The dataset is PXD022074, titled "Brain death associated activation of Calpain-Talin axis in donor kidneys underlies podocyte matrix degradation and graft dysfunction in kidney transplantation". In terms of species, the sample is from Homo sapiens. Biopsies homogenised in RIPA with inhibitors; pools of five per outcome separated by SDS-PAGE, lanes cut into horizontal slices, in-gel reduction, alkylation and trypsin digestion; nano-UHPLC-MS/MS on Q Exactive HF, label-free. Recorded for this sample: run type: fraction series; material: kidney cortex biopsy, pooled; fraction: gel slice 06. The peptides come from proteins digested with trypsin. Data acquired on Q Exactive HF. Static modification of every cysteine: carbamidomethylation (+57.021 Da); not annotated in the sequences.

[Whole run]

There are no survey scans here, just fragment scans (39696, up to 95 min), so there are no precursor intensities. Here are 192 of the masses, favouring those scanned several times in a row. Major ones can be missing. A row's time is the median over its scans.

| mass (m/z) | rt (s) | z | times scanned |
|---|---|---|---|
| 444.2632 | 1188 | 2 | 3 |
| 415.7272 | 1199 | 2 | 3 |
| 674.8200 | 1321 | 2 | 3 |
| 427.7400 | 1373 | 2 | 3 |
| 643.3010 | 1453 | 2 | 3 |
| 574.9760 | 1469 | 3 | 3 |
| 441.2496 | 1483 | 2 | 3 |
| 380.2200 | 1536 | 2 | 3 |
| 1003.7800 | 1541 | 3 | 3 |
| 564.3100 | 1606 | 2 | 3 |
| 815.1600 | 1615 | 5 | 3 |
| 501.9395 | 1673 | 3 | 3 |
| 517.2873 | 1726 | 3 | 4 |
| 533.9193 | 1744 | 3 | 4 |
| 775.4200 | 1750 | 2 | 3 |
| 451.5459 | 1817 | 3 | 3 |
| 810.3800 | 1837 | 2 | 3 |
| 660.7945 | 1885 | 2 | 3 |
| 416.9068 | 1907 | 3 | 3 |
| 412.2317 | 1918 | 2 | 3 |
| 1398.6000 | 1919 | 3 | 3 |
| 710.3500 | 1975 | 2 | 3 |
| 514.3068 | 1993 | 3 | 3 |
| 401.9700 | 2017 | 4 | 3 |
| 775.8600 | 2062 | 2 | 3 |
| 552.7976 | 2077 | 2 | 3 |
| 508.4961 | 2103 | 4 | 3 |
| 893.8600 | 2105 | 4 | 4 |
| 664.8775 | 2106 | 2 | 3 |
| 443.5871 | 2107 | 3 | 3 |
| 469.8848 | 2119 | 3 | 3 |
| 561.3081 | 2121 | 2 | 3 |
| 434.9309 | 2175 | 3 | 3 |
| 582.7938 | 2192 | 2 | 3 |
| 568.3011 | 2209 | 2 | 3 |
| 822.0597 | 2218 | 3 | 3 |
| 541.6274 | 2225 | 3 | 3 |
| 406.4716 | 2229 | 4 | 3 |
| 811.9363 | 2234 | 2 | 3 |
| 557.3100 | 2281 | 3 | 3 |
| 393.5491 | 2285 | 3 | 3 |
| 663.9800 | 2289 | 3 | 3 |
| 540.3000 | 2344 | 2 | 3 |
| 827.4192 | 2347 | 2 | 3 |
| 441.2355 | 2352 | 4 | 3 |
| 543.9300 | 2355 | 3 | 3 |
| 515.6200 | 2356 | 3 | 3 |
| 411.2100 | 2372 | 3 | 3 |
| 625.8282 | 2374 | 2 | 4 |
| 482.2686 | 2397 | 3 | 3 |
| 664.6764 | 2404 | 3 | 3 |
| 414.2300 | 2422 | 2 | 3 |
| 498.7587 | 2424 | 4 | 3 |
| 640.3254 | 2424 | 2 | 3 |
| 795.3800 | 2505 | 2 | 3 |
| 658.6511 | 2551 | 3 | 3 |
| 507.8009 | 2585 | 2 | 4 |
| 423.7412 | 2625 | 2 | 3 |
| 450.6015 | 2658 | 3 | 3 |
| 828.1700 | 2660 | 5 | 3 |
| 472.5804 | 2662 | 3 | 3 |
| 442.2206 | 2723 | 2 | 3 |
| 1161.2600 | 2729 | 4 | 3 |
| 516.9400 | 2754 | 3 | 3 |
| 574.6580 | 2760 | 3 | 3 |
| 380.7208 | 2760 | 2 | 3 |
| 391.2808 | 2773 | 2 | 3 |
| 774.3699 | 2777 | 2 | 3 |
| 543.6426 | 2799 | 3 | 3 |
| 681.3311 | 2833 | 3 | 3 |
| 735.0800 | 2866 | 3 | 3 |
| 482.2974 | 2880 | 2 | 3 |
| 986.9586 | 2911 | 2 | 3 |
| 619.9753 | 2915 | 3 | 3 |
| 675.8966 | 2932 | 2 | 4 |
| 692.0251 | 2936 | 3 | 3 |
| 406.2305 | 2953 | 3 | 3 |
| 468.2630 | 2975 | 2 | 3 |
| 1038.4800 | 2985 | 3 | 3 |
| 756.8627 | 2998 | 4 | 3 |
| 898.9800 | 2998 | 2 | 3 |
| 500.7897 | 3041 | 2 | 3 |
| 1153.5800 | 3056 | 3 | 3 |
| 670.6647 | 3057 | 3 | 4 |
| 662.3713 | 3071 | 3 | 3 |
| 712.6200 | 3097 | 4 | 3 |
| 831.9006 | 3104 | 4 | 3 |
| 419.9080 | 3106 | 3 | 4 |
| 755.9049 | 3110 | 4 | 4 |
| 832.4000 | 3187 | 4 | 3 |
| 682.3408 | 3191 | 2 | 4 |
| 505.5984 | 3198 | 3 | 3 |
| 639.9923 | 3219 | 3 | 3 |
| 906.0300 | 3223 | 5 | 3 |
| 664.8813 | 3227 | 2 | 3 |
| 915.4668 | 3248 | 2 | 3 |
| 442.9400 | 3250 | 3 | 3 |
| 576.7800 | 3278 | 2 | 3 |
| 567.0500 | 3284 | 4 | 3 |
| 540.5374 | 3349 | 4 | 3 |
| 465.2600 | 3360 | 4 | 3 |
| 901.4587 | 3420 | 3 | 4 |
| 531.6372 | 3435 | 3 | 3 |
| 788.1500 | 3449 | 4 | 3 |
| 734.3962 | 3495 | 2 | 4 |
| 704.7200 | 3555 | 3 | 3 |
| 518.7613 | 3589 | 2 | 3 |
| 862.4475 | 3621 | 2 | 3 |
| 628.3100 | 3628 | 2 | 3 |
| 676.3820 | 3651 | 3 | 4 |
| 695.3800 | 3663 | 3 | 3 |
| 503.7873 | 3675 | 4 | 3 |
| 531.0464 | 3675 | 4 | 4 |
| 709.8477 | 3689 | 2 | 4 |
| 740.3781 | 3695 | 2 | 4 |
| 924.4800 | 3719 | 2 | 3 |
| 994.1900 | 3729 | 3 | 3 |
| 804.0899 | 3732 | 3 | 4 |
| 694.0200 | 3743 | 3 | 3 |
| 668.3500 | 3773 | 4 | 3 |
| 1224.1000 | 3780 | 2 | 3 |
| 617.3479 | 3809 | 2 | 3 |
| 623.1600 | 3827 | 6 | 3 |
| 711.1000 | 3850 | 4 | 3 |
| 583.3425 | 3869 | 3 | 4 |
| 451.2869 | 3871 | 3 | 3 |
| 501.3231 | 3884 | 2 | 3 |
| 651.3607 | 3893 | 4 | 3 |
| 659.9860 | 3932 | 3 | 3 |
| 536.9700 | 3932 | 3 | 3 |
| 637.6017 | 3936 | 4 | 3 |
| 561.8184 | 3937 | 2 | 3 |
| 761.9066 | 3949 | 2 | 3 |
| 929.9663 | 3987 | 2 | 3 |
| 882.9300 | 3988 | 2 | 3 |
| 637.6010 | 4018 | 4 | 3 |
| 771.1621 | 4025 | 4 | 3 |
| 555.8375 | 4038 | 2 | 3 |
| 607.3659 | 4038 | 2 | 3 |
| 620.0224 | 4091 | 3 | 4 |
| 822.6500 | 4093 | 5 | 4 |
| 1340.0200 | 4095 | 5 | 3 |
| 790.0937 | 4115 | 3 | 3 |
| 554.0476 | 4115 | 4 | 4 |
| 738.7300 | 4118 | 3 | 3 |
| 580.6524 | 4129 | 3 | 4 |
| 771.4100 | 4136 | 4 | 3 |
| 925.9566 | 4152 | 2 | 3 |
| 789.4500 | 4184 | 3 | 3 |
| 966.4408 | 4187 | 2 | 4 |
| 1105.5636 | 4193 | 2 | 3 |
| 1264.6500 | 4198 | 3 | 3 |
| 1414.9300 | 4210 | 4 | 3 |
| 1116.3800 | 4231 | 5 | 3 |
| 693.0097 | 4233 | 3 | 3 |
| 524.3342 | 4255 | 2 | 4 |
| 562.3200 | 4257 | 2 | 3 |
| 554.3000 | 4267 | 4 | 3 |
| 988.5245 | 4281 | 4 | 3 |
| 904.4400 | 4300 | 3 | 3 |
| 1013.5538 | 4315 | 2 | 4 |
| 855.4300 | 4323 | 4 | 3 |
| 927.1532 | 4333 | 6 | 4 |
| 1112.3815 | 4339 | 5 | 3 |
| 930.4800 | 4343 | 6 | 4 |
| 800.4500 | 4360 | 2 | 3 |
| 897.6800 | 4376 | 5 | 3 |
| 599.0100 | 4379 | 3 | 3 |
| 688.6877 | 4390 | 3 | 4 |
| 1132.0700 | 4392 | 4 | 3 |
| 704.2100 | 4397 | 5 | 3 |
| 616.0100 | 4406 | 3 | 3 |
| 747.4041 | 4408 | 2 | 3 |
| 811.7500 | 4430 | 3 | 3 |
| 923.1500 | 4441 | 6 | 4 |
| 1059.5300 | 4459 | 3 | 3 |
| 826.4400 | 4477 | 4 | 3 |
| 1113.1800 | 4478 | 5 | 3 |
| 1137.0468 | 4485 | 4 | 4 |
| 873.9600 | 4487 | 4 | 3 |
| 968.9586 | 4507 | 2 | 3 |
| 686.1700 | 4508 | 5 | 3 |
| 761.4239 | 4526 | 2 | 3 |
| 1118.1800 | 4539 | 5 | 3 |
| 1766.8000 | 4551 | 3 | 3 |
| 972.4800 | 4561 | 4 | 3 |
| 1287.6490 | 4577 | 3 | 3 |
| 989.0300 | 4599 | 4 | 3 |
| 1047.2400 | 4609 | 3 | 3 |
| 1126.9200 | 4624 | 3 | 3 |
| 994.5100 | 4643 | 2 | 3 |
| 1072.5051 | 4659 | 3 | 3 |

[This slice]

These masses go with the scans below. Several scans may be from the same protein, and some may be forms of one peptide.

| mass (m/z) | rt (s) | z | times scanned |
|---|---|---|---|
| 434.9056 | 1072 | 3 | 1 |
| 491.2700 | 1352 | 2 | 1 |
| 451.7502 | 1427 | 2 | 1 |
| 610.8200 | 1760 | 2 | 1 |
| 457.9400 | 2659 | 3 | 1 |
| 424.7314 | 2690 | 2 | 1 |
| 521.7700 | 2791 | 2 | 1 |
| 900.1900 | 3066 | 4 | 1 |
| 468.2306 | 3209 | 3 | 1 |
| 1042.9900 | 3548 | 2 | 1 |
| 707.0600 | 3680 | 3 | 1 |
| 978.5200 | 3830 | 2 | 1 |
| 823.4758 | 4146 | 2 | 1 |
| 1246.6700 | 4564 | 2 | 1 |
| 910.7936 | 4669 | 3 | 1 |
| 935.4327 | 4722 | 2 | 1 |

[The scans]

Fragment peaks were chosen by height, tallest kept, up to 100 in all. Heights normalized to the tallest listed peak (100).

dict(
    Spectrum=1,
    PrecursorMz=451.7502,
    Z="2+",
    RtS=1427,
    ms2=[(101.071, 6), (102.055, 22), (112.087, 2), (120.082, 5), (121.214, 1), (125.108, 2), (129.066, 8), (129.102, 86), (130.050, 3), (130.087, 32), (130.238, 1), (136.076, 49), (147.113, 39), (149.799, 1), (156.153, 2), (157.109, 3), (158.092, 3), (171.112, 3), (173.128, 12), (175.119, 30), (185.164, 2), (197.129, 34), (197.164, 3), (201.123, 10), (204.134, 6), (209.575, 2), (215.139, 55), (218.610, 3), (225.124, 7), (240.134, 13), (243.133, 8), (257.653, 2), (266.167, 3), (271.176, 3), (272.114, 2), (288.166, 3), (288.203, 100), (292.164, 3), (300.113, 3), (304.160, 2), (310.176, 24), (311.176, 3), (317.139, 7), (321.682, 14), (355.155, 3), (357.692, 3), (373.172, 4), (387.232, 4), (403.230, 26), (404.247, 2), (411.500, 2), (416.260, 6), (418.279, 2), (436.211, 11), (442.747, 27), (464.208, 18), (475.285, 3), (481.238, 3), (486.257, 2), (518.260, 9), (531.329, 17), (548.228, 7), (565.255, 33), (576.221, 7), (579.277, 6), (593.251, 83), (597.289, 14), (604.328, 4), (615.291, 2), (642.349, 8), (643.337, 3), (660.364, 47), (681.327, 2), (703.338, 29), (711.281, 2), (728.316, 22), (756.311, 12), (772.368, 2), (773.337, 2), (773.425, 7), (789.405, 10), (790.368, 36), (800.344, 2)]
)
Likeliest peptide: EIEKDLR
Confidence in the match: almost certain
Protein: WASH complex subunit 4 (WASHC4, Q2M389) (or a close relative)
Ions assigned: 102.055: a1, 112.087: immonium R-NH3, 157.109: y1-H2O, 158.092: y1-NH3, 175.119: y1, 215.139: a2, 225.124: b2-H2O, 243.133: b2, 257.653: y4-NH3 2+, 266.167: y4 2+, 271.176: y2-NH3, 288.203: y2, 321.682: y5-H2O 2+, 373.172: internal EKD, 387.232: y6 2+, 403.230: y3, 442.747: precursor-H2O 2+, 486.257: internal IEKD, 531.329: y4, 597.289: b5-H2O, 615.291: b5, 642.349: y5-H2O, 643.337: y5-NH3, 660.364: y5

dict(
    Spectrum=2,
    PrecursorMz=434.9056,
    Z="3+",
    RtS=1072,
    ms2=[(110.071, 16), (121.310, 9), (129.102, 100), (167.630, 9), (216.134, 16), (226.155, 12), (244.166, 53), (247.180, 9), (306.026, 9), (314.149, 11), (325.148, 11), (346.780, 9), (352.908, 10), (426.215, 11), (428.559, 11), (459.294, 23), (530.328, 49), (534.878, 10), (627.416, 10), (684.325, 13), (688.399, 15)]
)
Likeliest peptide: KVDGGGTSAASKPK
Confidence in the match: highly likely
Protein: Protein GPR108 (GPR108, Q9NPR9)
Ions assigned: 129.102: y1-H2O, 226.155: y2-H2O, 244.166: y2, 459.294: y4, 530.328: y5, 684.325: b8-H2O, 688.399: y7

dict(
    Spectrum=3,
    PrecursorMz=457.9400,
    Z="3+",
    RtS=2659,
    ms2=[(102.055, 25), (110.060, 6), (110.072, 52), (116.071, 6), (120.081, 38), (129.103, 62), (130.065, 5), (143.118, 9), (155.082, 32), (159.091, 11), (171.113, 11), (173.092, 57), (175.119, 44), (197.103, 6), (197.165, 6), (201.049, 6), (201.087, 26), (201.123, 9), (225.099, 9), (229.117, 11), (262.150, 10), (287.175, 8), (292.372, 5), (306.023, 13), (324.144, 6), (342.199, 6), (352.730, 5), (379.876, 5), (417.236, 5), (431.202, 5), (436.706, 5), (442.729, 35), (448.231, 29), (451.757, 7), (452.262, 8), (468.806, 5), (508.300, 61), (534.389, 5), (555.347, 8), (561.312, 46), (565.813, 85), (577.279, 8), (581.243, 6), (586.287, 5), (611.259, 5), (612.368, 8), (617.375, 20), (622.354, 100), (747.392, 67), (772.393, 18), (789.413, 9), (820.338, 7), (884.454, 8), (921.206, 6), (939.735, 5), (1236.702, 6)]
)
Likeliest peptide: KLDLISELRER
Confidence in the match: highly likely
Protein: WASH complex subunit 4 (WASHC4, Q2M389)
Ions assigned: 102.055: immonium E, 175.119: y1, 287.175: y4 2+, 451.757: y7 2+, 452.262: precursor-NH3 3+, 508.300: y8 2+, 565.813: y9 2+, 622.354: y10 2+, 772.393: y6-NH3, 789.413: y6

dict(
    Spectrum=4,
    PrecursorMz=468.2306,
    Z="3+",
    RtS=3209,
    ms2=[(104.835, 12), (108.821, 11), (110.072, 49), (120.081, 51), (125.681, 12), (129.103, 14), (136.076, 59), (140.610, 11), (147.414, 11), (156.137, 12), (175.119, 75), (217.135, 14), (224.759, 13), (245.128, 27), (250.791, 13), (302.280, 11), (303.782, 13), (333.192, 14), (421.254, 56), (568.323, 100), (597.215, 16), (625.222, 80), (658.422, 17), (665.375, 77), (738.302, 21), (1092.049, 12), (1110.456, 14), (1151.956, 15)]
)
Likeliest peptide: ADHGDELPFVFR
Confidence in the match: highly likely
Protein: Cocaine esterase (CES2, O00748)
Ions assigned: 110.072: immonium H, 120.081: immonium F, 175.119: y1, 217.135: internal PF-CO, 245.128: internal PF, 333.192: y5 2+, 421.254: y3, 568.323: y4, 625.222: b6, 665.375: y5, 738.302: b7

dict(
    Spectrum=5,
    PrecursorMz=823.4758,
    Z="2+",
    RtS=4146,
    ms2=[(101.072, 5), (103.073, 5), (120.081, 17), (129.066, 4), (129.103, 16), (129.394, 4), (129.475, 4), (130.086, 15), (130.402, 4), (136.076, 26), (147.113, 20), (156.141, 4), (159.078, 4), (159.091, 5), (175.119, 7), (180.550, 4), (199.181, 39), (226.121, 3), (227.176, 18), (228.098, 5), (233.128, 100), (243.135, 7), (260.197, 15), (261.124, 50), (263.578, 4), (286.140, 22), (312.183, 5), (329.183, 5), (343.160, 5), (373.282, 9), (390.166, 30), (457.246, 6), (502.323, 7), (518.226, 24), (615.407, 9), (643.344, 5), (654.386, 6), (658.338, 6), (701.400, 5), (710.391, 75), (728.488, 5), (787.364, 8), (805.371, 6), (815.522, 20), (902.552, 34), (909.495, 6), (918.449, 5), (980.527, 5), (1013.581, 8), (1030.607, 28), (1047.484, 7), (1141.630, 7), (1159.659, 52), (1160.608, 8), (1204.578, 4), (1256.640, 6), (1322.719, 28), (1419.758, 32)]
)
Likeliest peptide: LLPYEQSSLLELIK
Confidence in the match: almost certain
Protein: WASH complex subunit 4 (WASHC4, Q2M389)
Ions assigned: 101.072: immonium Q, 129.103: y1-H2O, 130.086: y1-NH3, 136.076: immonium Y, 147.113: y1, 199.181: a2, 227.176: b2, 233.128: internal PY-CO, 243.135: internal LE, 260.197: y2, 261.124: internal PY, 373.282: y3, 390.166: internal PYE, 502.323: y4, 518.226: internal PYEQ, 615.407: y5, 710.391: y12 2+, 728.488: y6, 815.522: y7, 902.552: y8, 918.449: b8, 1013.581: y9-NH3, 1030.607: y9, 1141.630: y10-H2O, 1159.659: y10, 1256.640: b11-NH3, 1322.719: y11, 1419.758: y12

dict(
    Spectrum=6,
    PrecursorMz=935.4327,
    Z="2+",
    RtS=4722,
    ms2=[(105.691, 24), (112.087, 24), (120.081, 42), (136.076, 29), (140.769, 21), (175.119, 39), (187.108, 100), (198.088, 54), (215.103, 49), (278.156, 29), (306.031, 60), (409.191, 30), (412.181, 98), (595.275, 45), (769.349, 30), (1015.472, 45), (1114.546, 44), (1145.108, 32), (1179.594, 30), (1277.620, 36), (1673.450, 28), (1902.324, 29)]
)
Likeliest peptide: DVQSYYVFVSSWMMK
Confidence in the match: almost certain
Protein: WASH complex subunit 4 (WASHC4, Q2M389)
Ions assigned: 120.081: immonium F, 136.076: immonium Y, 187.108: a2, 215.103: b2, 278.156: y2, 409.191: y3, 412.181: b4-H2O, 595.275: y4, 769.349: y6, 1015.472: y8, 1114.546: y9, 1277.620: y10

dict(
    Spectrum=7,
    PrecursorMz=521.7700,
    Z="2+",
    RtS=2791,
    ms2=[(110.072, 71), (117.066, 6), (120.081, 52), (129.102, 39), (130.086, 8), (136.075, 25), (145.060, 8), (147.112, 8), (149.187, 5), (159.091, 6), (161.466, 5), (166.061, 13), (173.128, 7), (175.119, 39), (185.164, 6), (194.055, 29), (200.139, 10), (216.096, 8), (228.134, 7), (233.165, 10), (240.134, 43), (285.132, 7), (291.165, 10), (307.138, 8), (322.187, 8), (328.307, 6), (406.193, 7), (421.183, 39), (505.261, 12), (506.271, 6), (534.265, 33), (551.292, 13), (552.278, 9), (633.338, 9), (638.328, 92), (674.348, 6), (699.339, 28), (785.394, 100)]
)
Likeliest peptide: GSIFSQTFR
Confidence in the match: almost certain
Protein: Alanine--glyoxylate aminotransferase 2, mitochondrial (AGXT2, Q9BYV1)
Ions assigned: 117.066: a2, 120.081: immonium F, 145.060: b2, 175.119: y1, 216.096: internal SQ, 240.134: b3-H2O, 322.187: y2, 534.265: y4-NH3, 551.292: y4, 638.328: y5, 785.394: y6

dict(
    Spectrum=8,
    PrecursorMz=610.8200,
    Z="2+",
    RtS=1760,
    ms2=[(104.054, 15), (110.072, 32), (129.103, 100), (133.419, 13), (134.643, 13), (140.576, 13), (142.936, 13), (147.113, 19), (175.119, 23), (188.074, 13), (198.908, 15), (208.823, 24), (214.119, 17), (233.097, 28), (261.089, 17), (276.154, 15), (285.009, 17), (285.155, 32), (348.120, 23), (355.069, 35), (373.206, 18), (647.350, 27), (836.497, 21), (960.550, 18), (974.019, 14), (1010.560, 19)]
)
Likeliest peptide: MESILSKEQR
Confidence in the match: highly likely
Protein: WASH complex subunit 4 (WASHC4, Q2M389)
Ions assigned: 104.054: immonium M, 175.119: y1, 233.097: a2, 261.089: b2, 348.120: b3, 647.350: y5, 960.550: y8

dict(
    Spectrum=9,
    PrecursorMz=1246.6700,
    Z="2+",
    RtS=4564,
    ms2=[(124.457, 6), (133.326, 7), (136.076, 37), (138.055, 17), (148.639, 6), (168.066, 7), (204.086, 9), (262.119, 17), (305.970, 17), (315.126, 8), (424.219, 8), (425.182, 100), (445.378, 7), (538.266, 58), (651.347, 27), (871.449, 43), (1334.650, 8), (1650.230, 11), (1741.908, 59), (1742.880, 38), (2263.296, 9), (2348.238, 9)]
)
Likeliest peptide: NFYIIVPPLTLNFVEHSISCK as its M+1 isotope
Confidence in the match: highly likely
Protein: WASH complex subunit 4 (WASHC4, Q2M389)
Ions assigned: 136.076: immonium Y, 262.119: b2, 425.182: b3, 538.266: b4, 651.347: b5, 871.449: y15 2+, 1741.908: y15

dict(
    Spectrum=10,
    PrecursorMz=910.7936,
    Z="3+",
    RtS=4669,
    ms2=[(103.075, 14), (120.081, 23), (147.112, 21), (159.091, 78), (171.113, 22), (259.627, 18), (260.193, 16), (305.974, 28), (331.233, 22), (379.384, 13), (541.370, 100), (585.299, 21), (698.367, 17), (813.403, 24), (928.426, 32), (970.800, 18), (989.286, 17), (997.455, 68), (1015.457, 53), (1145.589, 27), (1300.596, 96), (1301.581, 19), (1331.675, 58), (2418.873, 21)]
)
Likeliest peptide: RIEDALDDSIGDVWDFNLDPIALK
Confidence in the match: highly likely
Protein: WASH complex subunit 4 (WASHC4, Q2M389)
Ions assigned: 120.081: immonium F, 147.112: y1, 159.091: immonium W, 171.113: internal IG, 260.193: y2, 331.233: y3, 541.370: y5, 585.299: b5, 698.367: b6, 813.403: b7, 928.426: b8, 997.455: b9-H2O, 1015.457: b9, 1300.596: b12, 1331.675: y11

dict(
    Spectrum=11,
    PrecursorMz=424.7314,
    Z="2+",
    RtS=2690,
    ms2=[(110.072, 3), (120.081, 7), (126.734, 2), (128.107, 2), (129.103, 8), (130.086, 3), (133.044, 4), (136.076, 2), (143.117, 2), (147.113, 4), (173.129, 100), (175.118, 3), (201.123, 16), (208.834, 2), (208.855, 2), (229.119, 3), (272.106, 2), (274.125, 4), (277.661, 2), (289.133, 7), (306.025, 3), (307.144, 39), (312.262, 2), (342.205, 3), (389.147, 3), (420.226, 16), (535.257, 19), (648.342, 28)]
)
Likeliest peptide: SLLDICK
Confidence in the match: almost certain
Protein: WASH complex subunit 4 (WASHC4, Q2M389)
Ions assigned: 129.103: y1-H2O, 130.086: y1-NH3, 133.044: immonium C(cam), 147.113: y1, 173.129: a2, 201.123: b2, 229.119: internal LD, 274.125: internal IC, 289.133: y2-H2O, 307.144: y2, 342.205: internal LLD, 389.147: internal DIC, 420.226: y3, 535.257: y4, 648.342: y5

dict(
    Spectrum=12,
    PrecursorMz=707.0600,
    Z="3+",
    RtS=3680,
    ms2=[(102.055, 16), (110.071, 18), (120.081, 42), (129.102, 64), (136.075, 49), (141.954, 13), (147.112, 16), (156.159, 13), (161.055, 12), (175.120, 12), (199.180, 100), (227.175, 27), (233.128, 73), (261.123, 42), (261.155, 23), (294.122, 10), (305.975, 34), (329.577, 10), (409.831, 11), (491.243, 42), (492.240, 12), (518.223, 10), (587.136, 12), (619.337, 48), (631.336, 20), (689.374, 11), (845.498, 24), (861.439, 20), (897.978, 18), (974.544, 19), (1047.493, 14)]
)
Likeliest peptide: LLPYEQSSLLELIKTENK as its M+1 isotope
Confidence in the match: highly likely
Protein: WASH complex subunit 4 (WASHC4, Q2M389)
Ions assigned: 102.055: immonium E, 129.102: y1-H2O, 136.075: immonium Y, 147.112: y1, 199.180: a2, 227.175: b2, 233.128: internal PY-CO, 261.123: internal PY, 261.155: y2, 491.243: y4, 518.223: internal PYEQ, 619.337: y5, 631.336: y16 3+, 845.498: y7, 897.978: y15 2+, 974.544: y8

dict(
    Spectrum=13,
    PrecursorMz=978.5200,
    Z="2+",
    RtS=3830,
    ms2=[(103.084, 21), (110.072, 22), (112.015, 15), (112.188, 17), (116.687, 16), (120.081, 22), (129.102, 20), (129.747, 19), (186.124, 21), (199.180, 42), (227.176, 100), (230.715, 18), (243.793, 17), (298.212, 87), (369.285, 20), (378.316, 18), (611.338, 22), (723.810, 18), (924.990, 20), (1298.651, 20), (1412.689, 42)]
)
Likeliest peptide: LLAVFNSEQETITSLYK
Confidence in the match: highly likely
Protein: Chloride channel protein ClC-Kb (CLCNKB, P51801) (or a close relative)
Ions assigned: 120.081: immonium F, 129.102: y1-H2O, 199.180: a2, 227.176: b2, 298.212: b3, 611.338: y5, 1298.651: y11, 1412.689: y12

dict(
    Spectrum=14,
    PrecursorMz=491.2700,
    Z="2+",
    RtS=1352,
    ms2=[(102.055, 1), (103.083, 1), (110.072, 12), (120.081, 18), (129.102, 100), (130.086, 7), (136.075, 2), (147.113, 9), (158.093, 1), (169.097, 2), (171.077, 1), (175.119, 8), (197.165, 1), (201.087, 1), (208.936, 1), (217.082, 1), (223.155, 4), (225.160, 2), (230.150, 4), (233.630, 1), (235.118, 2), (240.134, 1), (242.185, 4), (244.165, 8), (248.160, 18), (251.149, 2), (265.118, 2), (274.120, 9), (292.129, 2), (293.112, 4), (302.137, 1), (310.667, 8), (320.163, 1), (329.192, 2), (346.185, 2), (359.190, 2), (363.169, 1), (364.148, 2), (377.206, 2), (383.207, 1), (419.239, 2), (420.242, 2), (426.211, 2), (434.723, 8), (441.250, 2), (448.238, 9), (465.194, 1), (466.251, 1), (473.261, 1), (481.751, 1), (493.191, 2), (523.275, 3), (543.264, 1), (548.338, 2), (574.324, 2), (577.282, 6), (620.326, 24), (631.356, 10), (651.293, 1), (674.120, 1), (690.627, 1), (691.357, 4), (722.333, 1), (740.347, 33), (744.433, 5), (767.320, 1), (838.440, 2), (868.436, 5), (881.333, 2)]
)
Likeliest peptide: LKYEAETK
Confidence in the match: highly likely
Protein: WASH complex subunit 4 (WASHC4, Q2M389)
Ions assigned: 102.055: immonium E, 129.102: y1-H2O, 130.086: y1-NH3, 136.075: immonium Y, 147.113: y1, 225.160: b2-NH3, 230.150: y2-H2O, 242.185: b2, 248.160: y2, 302.137: internal AET, 359.190: y3-H2O, 364.148: internal YEA, 377.206: y3, 426.211: y7-NH3 2+, 434.723: y7 2+, 448.238: y4, 493.191: internal YEAE, 577.282: y5, 722.333: y6-H2O, 740.347: y6, 868.436: y7

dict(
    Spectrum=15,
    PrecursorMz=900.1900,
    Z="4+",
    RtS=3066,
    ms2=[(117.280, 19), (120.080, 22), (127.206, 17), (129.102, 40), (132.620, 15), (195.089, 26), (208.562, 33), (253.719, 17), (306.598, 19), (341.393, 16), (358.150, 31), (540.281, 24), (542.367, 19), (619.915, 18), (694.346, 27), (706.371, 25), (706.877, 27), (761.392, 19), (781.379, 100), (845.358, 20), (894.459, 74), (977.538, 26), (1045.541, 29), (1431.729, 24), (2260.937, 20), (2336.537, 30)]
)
Likeliest peptide: GHYVLCDFGSATNKFQNPQTEGVNAVEDEIKK as its M+2 isotope
Confidence in the match: about even
Protein: AP2-associated protein kinase 1 (AAK1, Q2M2I8), if the peptide is right
Ions assigned: 120.080: immonium F, 129.102: y1-H2O, 195.089: b2, 358.150: b3, 761.392: y6, 845.358: b7, 1045.541: y9, 1431.729: y13

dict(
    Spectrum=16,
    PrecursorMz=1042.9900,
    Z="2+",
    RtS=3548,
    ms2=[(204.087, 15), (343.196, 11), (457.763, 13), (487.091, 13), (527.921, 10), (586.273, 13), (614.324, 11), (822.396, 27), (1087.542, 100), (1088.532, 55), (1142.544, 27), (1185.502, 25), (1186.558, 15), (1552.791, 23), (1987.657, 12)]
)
Likeliest peptide: EGSSGN[Deamidated]PVTLQELWGPCPR
Confidence in the match: about even
Other contenders: EGSSGNPVTLQELWGPCPR as its M+1 isotope [less likely]
Either deamidation, or the instrument picked a heavier isotope.
Protein: Chloride channel protein ClC-Kb (CLCNKB, P51801), if the peptide is right
Ions assigned for the leading candidate: 586.273: y5, 1142.544: y9, 1552.791: y13

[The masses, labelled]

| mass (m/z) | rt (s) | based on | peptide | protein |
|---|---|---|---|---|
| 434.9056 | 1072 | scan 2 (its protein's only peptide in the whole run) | KVDGGGTSAASKPK | GPR108 (rests on one peptide) |
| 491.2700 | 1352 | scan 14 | LKYEAETK | WASHC4 |
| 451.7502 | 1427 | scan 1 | EIEKDLR | WASHC4 (or a close relative) |
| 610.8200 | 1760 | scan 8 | MESILSKEQR | WASHC4 |
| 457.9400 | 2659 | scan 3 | KLDLISELRER | WASHC4 |
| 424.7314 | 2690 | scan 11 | SLLDICK | WASHC4 |
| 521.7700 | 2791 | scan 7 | GSIFSQTFR | AGXT2 |
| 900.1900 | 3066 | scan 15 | GHYVLCDFGSATNKFQNPQTEGVNAVEDEIKK as its M+2 isotope (only a guess) | AAK1, if the peptide is right |
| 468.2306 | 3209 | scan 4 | ADHGDELPFVFR | CES2 |
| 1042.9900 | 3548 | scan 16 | EGSSGN[Deamidated]PVTLQELWGPCPR (only a guess) | CLCNKB, if the peptide is right |
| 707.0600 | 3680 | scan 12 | LLPYEQSSLLELIKTENK as its M+1 isotope | WASHC4 |
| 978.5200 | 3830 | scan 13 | LLAVFNSEQETITSLYK | CLCNKB (or a close relative) |
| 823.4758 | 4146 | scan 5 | LLPYEQSSLLELIK | WASHC4 |
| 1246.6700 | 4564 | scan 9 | NFYIIVPPLTLNFVEHSISCK as its M+1 isotope | WASHC4 |
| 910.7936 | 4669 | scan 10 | RIEDALDDSIGDVWDFNLDPIALK | WASHC4 |
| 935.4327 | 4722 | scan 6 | DVQSYYVFVSSWMMK | WASHC4 |

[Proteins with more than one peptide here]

- Scans 1, 3, 5, 6, 8, 9, 10, 11, 12 and 14: 10 peptides of WASH complex subunit 4 (WASHC4, Q2M389). These scans cover residues 44-85, 104-111, 339-345, 401-425, 586-596, 679-685 and 1012-1032 of its 1173 residues. 1 of the peptides could also come from a close relative.